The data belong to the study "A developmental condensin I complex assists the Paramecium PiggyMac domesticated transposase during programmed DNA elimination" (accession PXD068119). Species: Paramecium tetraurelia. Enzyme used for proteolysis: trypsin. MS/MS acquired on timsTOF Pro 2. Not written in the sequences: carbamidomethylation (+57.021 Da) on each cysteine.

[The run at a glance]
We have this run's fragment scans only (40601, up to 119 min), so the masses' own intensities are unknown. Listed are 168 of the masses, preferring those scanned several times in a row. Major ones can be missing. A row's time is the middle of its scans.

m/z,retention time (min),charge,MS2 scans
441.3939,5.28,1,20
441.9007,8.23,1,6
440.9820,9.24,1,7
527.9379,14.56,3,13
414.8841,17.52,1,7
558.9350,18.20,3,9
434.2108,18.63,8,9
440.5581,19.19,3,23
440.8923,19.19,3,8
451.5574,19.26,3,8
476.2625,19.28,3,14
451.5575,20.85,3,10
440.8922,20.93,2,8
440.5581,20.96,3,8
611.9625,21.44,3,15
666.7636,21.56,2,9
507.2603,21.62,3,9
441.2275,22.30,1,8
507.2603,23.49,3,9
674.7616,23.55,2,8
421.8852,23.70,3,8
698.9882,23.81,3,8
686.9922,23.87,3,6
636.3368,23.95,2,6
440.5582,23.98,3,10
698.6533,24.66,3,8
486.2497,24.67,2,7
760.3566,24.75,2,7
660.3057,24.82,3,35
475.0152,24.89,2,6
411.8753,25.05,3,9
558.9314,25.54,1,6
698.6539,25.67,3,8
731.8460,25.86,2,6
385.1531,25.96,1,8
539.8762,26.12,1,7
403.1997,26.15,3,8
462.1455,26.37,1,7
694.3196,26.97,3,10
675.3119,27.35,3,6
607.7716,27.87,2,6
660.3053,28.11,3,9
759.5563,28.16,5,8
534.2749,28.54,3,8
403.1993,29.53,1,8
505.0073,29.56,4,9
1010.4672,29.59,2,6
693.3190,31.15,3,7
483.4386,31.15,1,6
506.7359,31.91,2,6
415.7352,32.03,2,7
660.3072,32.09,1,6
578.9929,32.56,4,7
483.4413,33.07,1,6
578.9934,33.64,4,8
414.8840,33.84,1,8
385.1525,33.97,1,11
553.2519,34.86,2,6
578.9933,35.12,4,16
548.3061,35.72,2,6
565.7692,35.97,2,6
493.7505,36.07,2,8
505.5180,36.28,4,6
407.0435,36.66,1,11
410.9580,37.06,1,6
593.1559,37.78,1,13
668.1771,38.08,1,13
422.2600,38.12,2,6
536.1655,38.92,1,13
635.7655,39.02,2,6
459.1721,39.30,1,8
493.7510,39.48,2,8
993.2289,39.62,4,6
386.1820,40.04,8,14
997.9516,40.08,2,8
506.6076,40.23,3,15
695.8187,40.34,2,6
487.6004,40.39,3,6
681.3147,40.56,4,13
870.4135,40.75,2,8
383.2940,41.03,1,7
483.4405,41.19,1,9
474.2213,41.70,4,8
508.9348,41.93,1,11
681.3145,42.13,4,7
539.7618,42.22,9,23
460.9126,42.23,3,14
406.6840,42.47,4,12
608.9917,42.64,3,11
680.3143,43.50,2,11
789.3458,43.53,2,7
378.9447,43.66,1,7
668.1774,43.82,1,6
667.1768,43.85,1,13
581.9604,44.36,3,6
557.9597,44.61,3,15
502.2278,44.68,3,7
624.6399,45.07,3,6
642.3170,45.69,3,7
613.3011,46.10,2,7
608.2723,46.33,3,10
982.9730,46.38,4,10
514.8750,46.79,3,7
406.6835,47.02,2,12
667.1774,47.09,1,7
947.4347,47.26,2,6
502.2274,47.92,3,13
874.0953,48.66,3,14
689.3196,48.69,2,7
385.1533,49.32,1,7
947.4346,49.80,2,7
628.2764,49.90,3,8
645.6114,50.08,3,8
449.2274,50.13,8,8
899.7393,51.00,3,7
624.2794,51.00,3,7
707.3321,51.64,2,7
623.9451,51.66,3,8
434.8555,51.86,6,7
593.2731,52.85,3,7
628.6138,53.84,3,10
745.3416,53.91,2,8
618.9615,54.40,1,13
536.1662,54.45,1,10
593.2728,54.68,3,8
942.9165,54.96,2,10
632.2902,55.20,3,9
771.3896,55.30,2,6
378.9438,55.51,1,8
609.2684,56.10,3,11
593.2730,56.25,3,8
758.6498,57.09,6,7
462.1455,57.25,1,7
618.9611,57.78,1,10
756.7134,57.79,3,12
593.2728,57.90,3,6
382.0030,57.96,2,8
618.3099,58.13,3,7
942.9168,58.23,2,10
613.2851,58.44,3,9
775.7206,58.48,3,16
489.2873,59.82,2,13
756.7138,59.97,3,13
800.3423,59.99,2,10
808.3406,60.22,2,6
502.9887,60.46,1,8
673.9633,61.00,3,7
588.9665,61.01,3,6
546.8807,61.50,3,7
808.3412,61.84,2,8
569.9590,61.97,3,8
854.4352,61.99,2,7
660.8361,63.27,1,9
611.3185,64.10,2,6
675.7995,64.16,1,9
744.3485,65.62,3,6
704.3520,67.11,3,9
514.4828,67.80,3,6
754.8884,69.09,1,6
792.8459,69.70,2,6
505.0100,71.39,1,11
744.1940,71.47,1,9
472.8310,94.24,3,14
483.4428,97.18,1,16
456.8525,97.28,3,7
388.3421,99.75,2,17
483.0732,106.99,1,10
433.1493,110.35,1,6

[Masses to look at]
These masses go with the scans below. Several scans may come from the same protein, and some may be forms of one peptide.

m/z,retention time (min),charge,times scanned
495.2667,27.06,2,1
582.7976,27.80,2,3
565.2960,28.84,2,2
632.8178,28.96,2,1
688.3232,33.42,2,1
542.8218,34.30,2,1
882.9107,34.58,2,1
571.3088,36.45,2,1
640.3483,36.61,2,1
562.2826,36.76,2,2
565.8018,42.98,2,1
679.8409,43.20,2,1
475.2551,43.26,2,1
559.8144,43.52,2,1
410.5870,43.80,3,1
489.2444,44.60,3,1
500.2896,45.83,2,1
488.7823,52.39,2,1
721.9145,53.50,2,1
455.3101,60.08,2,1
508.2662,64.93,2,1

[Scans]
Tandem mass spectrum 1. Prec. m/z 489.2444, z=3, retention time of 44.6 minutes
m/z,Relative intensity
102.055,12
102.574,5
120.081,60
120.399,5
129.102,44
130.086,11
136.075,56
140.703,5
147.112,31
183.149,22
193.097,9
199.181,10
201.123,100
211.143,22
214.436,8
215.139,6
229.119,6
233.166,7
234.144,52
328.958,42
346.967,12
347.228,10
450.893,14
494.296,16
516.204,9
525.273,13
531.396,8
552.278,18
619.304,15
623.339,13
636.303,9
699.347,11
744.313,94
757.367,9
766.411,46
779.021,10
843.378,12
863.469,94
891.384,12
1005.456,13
Peak annotations: 147.112 = y1 +K | 234.144 = y2 +S | 347.228 = y3 +I | 494.296 = y4 +F | 623.339 = y5 +E | 619.304 = y10++ | 229.119 = b2 +DI | 744.313 = b6 | 843.378 = b7 +V | 129.102 = y1-H2O | 130.086 = y1-NH3 | 201.123 = a2 | 516.204 = int(ERDD) | 102.055 = imm(E) | 120.081 = imm(F)
First choice: DIERDDVEFISK
Match confidence: 0.99
Other contenders: -
Protein: T-complex protein 1 subunit delta (GSPATT00027872001, A0BE73)

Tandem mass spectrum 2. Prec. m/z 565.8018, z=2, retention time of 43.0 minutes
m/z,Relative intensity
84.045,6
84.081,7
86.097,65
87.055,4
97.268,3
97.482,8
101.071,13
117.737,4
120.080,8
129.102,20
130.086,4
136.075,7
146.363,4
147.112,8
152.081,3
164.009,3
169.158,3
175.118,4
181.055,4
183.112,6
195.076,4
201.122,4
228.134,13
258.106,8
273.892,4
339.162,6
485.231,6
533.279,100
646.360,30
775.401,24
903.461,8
Peak annotations: 175.118 = y1 +R | 533.279 = y4 +PNF | 646.360 = y5 +I | 775.401 = y6 +E | 903.461 = y7 +Q | 228.134 = b2 +LN | 485.231 = b4 +QE | 339.162 = b3-NH3 | 258.106 = int(QE) | 84.045 = imm(E-H2O) | 86.097 = imm(L/I) | 87.055 = imm(N) | 101.071 = imm(Q) | 120.080 = imm(F)
First choice: LNQEIPNFR
Match confidence: 0.99
Other contenders: -
Protein: Uncharacterized protein (GSPATT00003183001, A0DYU8)

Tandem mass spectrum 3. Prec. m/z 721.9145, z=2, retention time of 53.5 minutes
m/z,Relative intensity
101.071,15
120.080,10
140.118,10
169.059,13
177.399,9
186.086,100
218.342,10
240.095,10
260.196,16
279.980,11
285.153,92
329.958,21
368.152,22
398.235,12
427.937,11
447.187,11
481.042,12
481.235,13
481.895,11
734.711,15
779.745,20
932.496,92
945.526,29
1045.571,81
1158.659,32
Peak annotations: 260.196 = y2 +LK | 932.496 = y9 | 1045.571 = y10 +I | 1158.659 = y11 +L | 186.086 = b2 +GQ | 285.153 = b3 +V | 398.235 = b4 +L | 169.059 = b2-NH3 | 101.071 = imm(Q)
First choice: GQVLITNDGATILK
Match confidence: 0.90
Other contenders: -
Protein: T-complex protein 1 subunit delta (GSPATT00027872001, A0BE73)

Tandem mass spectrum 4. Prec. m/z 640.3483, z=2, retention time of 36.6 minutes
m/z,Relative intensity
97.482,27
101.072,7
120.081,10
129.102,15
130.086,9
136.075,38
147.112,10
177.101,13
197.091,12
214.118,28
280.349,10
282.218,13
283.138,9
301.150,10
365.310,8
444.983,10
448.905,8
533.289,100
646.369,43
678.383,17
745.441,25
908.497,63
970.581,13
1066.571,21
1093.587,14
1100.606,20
Peak annotations: 147.112 = y1 +K | 533.289 = y5 | 646.369 = y6 +I | 745.441 = y7 +V | 908.497 = y8 +Y | 1066.571 = y10 +SA | 214.118 = b2 +VN | 301.150 = b3 +S | 129.102 = y1-H2O | 130.086 = y1-NH3 | 197.091 = b2-NH3 | 283.138 = b3-H2O | 136.075 = imm(Y)
First choice: VNSAYVIPTSTK
Match confidence: 0.99
Other contenders: -
Protein: 60S ribosomal protein L6 (GSPATT00011551001, A0CYT3)

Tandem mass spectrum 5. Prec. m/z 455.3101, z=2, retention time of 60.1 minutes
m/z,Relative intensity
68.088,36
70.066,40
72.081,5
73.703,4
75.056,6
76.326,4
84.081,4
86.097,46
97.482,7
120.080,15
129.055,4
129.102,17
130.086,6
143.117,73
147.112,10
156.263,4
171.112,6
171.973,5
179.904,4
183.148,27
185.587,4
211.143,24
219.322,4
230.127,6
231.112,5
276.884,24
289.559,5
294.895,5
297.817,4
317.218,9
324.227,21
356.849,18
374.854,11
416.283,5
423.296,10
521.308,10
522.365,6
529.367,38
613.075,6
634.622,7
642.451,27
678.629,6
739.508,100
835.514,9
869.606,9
Peak annotations: 147.112 = y1 +K | 317.218 = y3 +VA | 416.283 = y4 +V | 529.367 = y5 +L | 642.451 = y6 +L | 739.508 = y7 +P | 171.112 = b2 +GI | 129.102 = y1-H2O | 130.086 = y1-NH3 | 143.117 = a2 | 183.148 = int(IP-CO) | 211.143 = int(IP) | 324.227 = int(IPL) | 423.296 = int(PLLV) | 522.365 = int(PLLVV) | 70.066 = imm(P) | 72.081 = imm(V) | 84.081 = imm(K-NH3) | 86.097 = imm(L/I)
First choice: GIPLLVVAK
Match confidence: 0.99
Other contenders: -
Protein: RRM domain-containing protein (GSPATT00018616001, A0DMZ4)

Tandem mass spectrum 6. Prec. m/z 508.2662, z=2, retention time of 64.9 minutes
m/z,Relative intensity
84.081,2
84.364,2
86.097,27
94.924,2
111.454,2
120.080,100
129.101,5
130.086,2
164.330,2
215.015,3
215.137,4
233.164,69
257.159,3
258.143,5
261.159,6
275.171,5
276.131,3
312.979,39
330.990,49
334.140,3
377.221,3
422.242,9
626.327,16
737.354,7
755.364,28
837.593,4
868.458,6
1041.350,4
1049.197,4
Peak annotations: 275.171 = y2 +QK | 422.242 = y3 +F | 626.327 = y5 +GF | 755.364 = y6 +E | 868.458 = y7 +L | 261.159 = b2 +FL | 129.101 = y1-H2O | 130.086 = y1-NH3 | 257.159 = y2-H2O | 258.143 = y2-NH3 | 737.354 = y6-H2O | 233.164 = a2 | 276.131 = int(FQ) | 334.140 = int(EGF) | 84.081 = imm(K-NH3) | 86.097 = imm(L/I) | 120.080 = imm(F)
First choice: FLEGFFQK
Match confidence: 0.99
Other contenders: -
Protein: Uncharacterized protein (GSPATT00003183001, A0DYU8)

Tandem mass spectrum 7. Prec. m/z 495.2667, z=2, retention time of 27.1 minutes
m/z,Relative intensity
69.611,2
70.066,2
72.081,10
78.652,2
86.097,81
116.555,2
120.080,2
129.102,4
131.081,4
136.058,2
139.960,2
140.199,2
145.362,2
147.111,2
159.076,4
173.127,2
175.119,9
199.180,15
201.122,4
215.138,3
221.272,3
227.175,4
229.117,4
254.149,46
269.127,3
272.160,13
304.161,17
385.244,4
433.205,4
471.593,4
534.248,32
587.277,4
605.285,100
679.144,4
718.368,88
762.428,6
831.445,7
Peak annotations: 175.119 = y1 +R | 304.161 = y2 +E | 433.205 = y3 +E | 534.248 = y4 +T | 605.285 = y5 +A | 718.368 = y6 +L | 831.445 = y7 +L | 159.076 = b2 +AS | 272.160 = b3 +L | 385.244 = b4 +L | 587.277 = y5-H2O | 254.149 = b3-H2O | 131.081 = a2 | 173.127 = int(SL-CO) | 199.180 = int(LL-CO) | 201.122 = int(SL) | 227.175 = int(LL) | 86.097 = imm(L/I)
First choice: ASLLATEER
Match confidence: 0.98
Other contenders: -
Protein: Trichocyst matrix protein T4-A (T4A, Q27182) (or a close relative)

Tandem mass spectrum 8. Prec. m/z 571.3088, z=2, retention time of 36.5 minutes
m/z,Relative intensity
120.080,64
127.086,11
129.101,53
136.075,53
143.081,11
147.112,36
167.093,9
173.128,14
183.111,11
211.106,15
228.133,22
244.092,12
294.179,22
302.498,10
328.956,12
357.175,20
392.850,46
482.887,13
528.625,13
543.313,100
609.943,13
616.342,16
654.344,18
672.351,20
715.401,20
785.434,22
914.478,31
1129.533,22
Peak annotations: 147.112 = y1 +K | 543.313 = y5 | 672.351 = y6 +E | 785.434 = y7 +I | 914.478 = y8 +E | 228.133 = b2 +LN | 357.175 = b3 +E | 129.101 = y1-H2O | 654.344 = y6-H2O | 211.106 = b2-NH3 | 244.092 = int(NE)
First choice: LNEIEPGEIK
Match confidence: 0.99
Other contenders: -
Protein: Uncharacterized protein (GSPATT00003183001, A0DYU8)

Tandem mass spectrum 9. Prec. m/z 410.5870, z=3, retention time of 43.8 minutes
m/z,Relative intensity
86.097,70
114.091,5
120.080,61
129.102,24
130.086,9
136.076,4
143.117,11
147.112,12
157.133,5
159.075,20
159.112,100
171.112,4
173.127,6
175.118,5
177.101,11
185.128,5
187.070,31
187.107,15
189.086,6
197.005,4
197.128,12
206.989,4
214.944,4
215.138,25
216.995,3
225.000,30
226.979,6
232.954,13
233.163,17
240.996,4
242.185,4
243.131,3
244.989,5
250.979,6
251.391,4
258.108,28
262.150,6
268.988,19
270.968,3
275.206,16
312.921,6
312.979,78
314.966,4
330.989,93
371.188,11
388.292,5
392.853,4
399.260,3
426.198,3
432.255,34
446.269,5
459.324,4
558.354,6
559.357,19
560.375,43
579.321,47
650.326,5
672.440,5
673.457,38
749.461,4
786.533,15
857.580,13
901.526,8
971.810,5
Peak annotations: 147.112 = y1 +K | 275.206 = y2 +K | 388.292 = y3 +I | 459.324 = y4 +A | 560.375 = y5 +T | 673.457 = y6 +I | 786.533 = y7 +L | 857.580 = y8 +A | 187.107 = b2 +SV | 129.102 = y1-H2O | 130.086 = y1-NH3 | 426.198 = b5-H2O | 159.112 = a2 | 258.108 = int(DAA) | 371.188 = int(DAAL) | 399.260 = int(ALIT) | 86.097 = imm(L/I)
First choice: SVDAALITAIKK
Match confidence: 0.99
Other contenders: -
Protein: 60S ribosomal protein L6 (GSPATT00011551001, A0CYT3)

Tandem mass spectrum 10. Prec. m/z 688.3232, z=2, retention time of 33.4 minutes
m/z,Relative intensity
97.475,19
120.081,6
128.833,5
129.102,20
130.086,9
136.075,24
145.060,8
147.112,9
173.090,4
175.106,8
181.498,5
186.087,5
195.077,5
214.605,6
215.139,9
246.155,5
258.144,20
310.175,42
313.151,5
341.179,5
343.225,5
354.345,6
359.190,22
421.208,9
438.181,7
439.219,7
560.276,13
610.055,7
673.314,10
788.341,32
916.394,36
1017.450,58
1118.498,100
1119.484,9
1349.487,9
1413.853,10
Peak annotations: 147.112 = y1 +K | 310.175 = y2 +Y | 439.219 = y3 +E | 673.314 = y5 +AY | 788.341 = y6 +D | 916.394 = y7 +Q | 1017.450 = y8 +T | 1118.498 = y9 +T | 145.060 = b2 +SG | 258.144 = b3 +I | 359.190 = b4 +T | 129.102 = y1-H2O | 130.086 = y1-NH3 | 421.208 = y3-H2O | 341.179 = b4-H2O | 215.139 = int(IT) | 136.075 = imm(Y)
First choice: SGITTQDAYEYK
Match confidence: 0.99
Other contenders: -
Protein: cathepsin L (GSPATT00027068001, A0EHF3)

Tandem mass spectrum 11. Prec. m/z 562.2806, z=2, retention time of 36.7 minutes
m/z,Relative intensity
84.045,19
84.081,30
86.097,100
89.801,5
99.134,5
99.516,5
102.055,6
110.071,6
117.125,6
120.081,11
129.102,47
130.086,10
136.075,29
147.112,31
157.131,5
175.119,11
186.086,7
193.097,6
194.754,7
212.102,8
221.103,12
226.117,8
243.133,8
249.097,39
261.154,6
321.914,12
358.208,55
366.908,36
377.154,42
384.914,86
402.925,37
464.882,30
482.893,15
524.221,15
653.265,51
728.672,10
Peak annotations: 147.112 = y1 +K | 261.154 = y2 +N | 358.208 = y3 +P | 249.097 = b2 +(-17.03)-QH | 377.154 = b3 +Q | 524.221 = b4 +F | 653.265 = b5 +E | 129.102 = y1-H2O | 130.086 = y1-NH3 | 84.045 = a1 | 221.103 = a2 | 212.102 = int(PN) | 243.133 = int(EI) | 84.081 = imm(K-NH3) | 86.097 = imm(L/I) | 102.055 = imm(E) | 110.071 = imm(H) | 120.081 = imm(F)
First choice: (-17.03)-QHQFEIPNK
Match confidence: 0.99
Other contenders: -
Protein: Uncharacterized protein (GSPATT00003183001, A0DYU8)

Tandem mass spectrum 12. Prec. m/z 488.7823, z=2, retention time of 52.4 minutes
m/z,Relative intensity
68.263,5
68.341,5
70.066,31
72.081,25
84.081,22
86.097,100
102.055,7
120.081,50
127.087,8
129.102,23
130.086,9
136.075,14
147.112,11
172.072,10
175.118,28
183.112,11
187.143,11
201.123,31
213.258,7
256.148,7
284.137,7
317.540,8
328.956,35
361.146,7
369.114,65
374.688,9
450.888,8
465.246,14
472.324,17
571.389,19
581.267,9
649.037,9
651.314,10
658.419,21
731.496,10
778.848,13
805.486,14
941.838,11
Peak annotations: 175.118 = y1 +R | 472.324 = y4 +IAL | 571.389 = y5 +V | 658.419 = y6 +S | 805.486 = y7 +F | 172.072 = b2 +GN | 72.081 = imm(V) | 86.097 = imm(L/I) | 120.081 = imm(F)
First choice: GNFSVIALR
Match confidence: 0.99
Other contenders: -
Protein: Uncharacterized mitochondrial protein ORF15 (P15616)

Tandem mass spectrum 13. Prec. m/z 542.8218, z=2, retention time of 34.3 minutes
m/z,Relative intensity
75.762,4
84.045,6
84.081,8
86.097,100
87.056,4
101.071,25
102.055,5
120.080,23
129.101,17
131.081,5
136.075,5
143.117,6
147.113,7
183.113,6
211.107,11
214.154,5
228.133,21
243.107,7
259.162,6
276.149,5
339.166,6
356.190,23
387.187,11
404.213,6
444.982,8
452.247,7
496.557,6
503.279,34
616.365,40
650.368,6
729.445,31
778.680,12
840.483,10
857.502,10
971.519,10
Peak annotations: 147.113 = y1 +K | 404.213 = y3 +QE | 503.279 = y4 +V | 616.365 = y5 +L | 729.445 = y6 +L | 857.502 = y7 +Q | 228.133 = b2 +LN | 356.190 = b3 +Q | 129.101 = y1-H2O | 387.187 = y3-NH3 | 840.483 = y7-NH3 | 211.107 = b2-NH3 | 339.166 = b3-NH3 | 452.247 = b4-NH3 | 243.107 = int(NQ) | 84.045 = imm(E-H2O) | 84.081 = imm(K-NH3) | 86.097 = imm(L/I) | 87.056 = imm(N) | 101.071 = imm(Q) | 102.055 = imm(E)
First choice: LNQLLVQEK
Match confidence: 0.99
Other contenders: -
Protein: Uncharacterized protein (GSPATT00034211001, A0C1R7)

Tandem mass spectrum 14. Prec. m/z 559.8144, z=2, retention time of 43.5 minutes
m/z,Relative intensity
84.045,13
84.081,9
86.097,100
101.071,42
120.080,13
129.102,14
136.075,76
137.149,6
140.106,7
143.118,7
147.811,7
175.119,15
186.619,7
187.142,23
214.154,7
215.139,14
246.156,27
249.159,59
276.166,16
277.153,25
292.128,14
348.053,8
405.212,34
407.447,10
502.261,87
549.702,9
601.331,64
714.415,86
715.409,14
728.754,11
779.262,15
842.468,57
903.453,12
Peak annotations: 175.119 = y1 +R | 276.166 = y2 +T | 502.261 = y4 +PE | 601.331 = y5 +V | 842.468 = y7 +QI | 277.153 = b2 +LY | 405.212 = b3 +Q | 714.415 = b6 +IVP | 249.159 = a2 | 292.128 = int(YQ) | 84.045 = imm(E-H2O) | 86.097 = imm(L/I) | 101.071 = imm(Q) | 136.075 = imm(Y)
First choice: LYQIVPETR
Match confidence: 0.99
Other contenders: -
Protein: Thioredoxin domain-containing protein (GSPATT00016051001, A0DDU3)

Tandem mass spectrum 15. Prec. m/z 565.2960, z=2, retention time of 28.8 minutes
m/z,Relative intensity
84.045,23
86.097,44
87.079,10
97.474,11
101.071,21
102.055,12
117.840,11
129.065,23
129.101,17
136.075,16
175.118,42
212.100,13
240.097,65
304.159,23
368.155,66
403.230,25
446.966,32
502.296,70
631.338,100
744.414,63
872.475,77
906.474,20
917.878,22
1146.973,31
Peak annotations: 175.118 = y1 +R | 304.159 = y2 +E | 403.230 = y3 +V | 502.296 = y4 +V | 631.338 = y5 +E | 744.414 = y6 +L | 872.475 = y7 +Q | 240.097 = b2-H2O | 368.155 = b3-H2O | 102.055 = a1 | 84.045 = imm(E-H2O) | 86.097 = imm(L/I) | 101.071 = imm(Q)
First choice: EQQLEVVER
Match confidence: 0.99
Other contenders: -
Protein: Trichocyst matrix protein T4-A (T4A, Q27182) (or a close relative)

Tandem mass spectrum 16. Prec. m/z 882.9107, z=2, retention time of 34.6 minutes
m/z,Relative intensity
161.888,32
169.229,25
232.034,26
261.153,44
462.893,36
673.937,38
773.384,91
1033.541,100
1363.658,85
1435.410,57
Peak annotations: 261.153 = y2 +NK | 773.384 = y7 | 1033.541 = y9 +FI | 1363.658 = y12 +SNE
First choice: ANSESNEFINNNGINK
Match confidence: 0.90
Other contenders: -
Protein: Uncharacterized protein (GSPATT00003183001, A0DYU8)

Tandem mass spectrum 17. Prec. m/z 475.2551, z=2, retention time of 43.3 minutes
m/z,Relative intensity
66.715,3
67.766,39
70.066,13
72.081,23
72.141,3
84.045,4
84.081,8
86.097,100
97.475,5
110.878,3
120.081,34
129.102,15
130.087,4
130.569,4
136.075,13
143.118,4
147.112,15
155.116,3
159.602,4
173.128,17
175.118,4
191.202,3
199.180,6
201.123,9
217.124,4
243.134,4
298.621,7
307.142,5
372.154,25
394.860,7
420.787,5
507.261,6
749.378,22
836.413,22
Peak annotations: 147.112 = y1 +K | 307.142 = y2 +C | 507.261 = y4 +SL | 749.378 = y6 +LE | 836.413 = y7 +S | 201.123 = b2 +IS | 129.102 = y1-H2O | 130.087 = y1-NH3 | 173.128 = a2 | 243.134 = int(LE) | 84.045 = imm(E-H2O) | 84.081 = imm(K-NH3) | 86.097 = imm(L/I)
First choice: ISLESLCK
Match confidence: 0.98
Other contenders: -
Protein: Uncharacterized protein (GSPATT00003183001, A0DYU8)

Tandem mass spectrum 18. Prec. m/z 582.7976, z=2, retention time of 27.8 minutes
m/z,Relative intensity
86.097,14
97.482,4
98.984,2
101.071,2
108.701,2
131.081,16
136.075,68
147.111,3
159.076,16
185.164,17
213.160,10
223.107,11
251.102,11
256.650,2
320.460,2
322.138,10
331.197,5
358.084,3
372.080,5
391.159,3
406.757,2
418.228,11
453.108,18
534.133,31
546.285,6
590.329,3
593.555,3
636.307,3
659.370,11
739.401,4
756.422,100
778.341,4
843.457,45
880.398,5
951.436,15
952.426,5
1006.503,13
Peak annotations: 147.111 = y1 +K | 331.197 = y3 +PS | 418.228 = y4 +S | 546.285 = y5 +Q | 659.370 = y6 +L | 756.422 = y7 +P | 843.457 = y8 +S | 159.076 = b2 +SA | 322.138 = b3 +Y | 739.401 = y7-NH3 | 391.159 = b4-H2O | 131.081 = a2 | 223.107 = int(YS-CO) | 251.102 = int(YS) | 86.097 = imm(L/I) | 101.071 = imm(Q) | 136.075 = imm(Y)
First choice: SAYSPLQSPSK
Match confidence: 0.99
Other contenders: -
Protein: Uncharacterized protein (GSPATT00003183001, A0DYU8)

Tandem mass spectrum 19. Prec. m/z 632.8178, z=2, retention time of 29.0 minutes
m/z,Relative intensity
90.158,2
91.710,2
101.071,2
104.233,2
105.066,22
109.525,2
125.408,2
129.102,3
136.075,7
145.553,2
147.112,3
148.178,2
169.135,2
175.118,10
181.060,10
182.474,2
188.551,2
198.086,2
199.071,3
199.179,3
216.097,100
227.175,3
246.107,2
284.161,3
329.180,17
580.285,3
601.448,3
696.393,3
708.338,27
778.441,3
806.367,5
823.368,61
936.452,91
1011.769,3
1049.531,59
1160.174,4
Peak annotations: 175.118 = y1 +R | 580.285 = y4 +NYQ | 708.338 = y5 +Q | 823.368 = y6 +D | 936.452 = y7 +L | 1049.531 = y8 +I | 216.097 = b2 +SQ | 329.180 = b3 +I | 198.086 = b2-H2O | 199.071 = b2-NH3 | 199.179 = int(IL-CO) | 227.175 = int(IL) | 101.071 = imm(Q) | 136.075 = imm(Y)
First choice: SQILDQNYQR
Match confidence: 0.99
Other contenders: -
Protein: Uncharacterized protein (GSPATT00003183001, A0DYU8)

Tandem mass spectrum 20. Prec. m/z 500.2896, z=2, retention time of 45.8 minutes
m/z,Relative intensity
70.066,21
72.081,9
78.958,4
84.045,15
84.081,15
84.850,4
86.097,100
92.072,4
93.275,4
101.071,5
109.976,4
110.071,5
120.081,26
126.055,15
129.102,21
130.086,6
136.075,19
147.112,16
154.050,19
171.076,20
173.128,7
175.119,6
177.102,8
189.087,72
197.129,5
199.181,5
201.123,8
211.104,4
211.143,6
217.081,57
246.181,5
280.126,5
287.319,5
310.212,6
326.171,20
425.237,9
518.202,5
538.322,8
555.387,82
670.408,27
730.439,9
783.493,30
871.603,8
Peak annotations: 147.112 = y1 +K | 246.181 = y2 +V | 555.387 = y5 +PLV | 670.408 = y6 +D | 783.493 = y7 +I | 217.081 = b2 +SE | 129.102 = y1-H2O | 130.086 = y1-NH3 | 189.087 = a2 | 211.143 = int(PL) | 310.212 = int(PLV) | 326.171 = int(IDP) | 425.237 = int(DPLV) | 70.066 = imm(P) | 72.081 = imm(V) | 84.045 = imm(E-H2O) | 84.081 = imm(K-NH3) | 86.097 = imm(L/I)
First choice: SEIDPLVVK
Match confidence: 0.99
Other contenders: -
Protein: Citrate synthase (GSPATT00031721001, A0BSH2)

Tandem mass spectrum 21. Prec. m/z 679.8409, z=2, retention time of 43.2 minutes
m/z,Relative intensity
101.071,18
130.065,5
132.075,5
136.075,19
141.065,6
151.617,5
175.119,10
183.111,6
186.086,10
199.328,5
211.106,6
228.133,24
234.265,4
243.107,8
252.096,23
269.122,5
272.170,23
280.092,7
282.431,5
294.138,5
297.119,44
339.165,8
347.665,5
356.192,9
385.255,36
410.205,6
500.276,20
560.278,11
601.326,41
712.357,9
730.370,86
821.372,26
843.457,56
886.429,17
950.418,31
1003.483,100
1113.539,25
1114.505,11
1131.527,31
Peak annotations: 175.119 = y1 +R | 272.170 = y2 +P | 385.255 = y3 +L | 500.276 = y4 +D | 601.326 = y5 +T | 730.370 = y6 +E | 843.457 = y7 +L | 1003.483 = y8 +C | 1131.527 = y9 +Q | 228.133 = b2 +LN | 356.192 = b3 +Q | 712.357 = y6-H2O | 1113.539 = y9-H2O | 1114.505 = y9-NH3 | 211.106 = b2-NH3 | 339.165 = b3-NH3 | 243.107 = int(NQ) | 101.071 = imm(Q)
First choice: LNQCLETDLPR
Match confidence: 0.99
Other contenders: -
Protein: Uncharacterized protein (GSPATT00034211001, A0C1R7)

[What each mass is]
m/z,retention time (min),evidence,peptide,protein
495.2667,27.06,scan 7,ASLLATEER,T4A (or a close relative)
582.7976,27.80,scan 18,SAYSPLQSPSK,Uncharacterized protein (A0DYU8)
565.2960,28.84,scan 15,EQQLEVVER,T4A (or a close relative)
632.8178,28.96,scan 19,SQILDQNYQR,Uncharacterized protein (A0DYU8)
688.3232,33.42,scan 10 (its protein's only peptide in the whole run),SGITTQDAYEYK,cathepsin L (A0EHF3) (rests on one peptide)
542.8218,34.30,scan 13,LNQLLVQEK,Uncharacterized protein (A0C1R7)
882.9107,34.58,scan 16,ANSESNEFINNNGINK,Uncharacterized protein (A0DYU8)
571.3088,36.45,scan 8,LNEIEPGEIK,Uncharacterized protein (A0DYU8)
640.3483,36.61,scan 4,VNSAYVIPTSTK,60S ribosomal protein L6 (A0CYT3)
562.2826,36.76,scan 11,(-17.03)-QHQFEIPNK,Uncharacterized protein (A0DYU8)
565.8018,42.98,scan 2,LNQEIPNFR,Uncharacterized protein (A0DYU8)
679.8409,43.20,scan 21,LNQCLETDLPR,Uncharacterized protein (A0C1R7)
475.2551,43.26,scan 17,ISLESLCK,Uncharacterized protein (A0DYU8)
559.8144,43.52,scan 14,LYQIVPETR,Thioredoxin domain-containing protein (A0DDU3)
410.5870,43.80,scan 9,SVDAALITAIKK,60S ribosomal protein L6 (A0CYT3)
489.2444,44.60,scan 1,DIERDDVEFISK,T-complex protein 1 subunit delta (A0BE73)
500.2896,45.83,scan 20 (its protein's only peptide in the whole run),SEIDPLVVK,Citrate synthase (A0BSH2) (rests on one peptide)
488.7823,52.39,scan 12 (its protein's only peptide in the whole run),GNFSVIALR,Uncharacterized mitochondrial protein ORF15 (P15616) (rests on one peptide)
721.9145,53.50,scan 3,GQVLITNDGATILK,T-complex protein 1 subunit delta (A0BE73)
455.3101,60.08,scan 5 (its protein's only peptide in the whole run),GIPLLVVAK,RRM domain-containing protein (A0DMZ4) (rests on one peptide)
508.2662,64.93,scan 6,FLEGFFQK,Uncharacterized protein (A0DYU8)

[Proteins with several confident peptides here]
- Scans 1 and 3: 2 peptides of T-complex protein 1 subunit delta (GSPATT00027872001, A0BE73). These scans cover residues 60-73 and 324-335 of its 538 residues.
- Scans 2, 6, 8, 11, 16, 17, 18 and 19: 8 peptides of Uncharacterized protein (GSPATT00003183001, A0DYU8). These scans cover residues 120-127, 188-197, 316-323, 346-356, 532-547, 671-688 and 993-1002 of its 1346 residues.
- Scans 4 and 9: 2 peptides of 60S ribosomal protein L6 (GSPATT00011551001, A0CYT3). These scans cover residues 103-114 and 172-183 of its 208 residues.
- Scans 7 and 15: 2 peptides of Trichocyst matrix protein T4-A (T4A, Q27182). These scans cover residues 244-252 and 332-340 of its 363 residues. Each could also come from a close relative.
- Scans 13 and 21: 2 peptides of Uncharacterized protein (GSPATT00034211001, A0C1R7). These scans cover residues 277-287 and 317-325 of its 381 residues.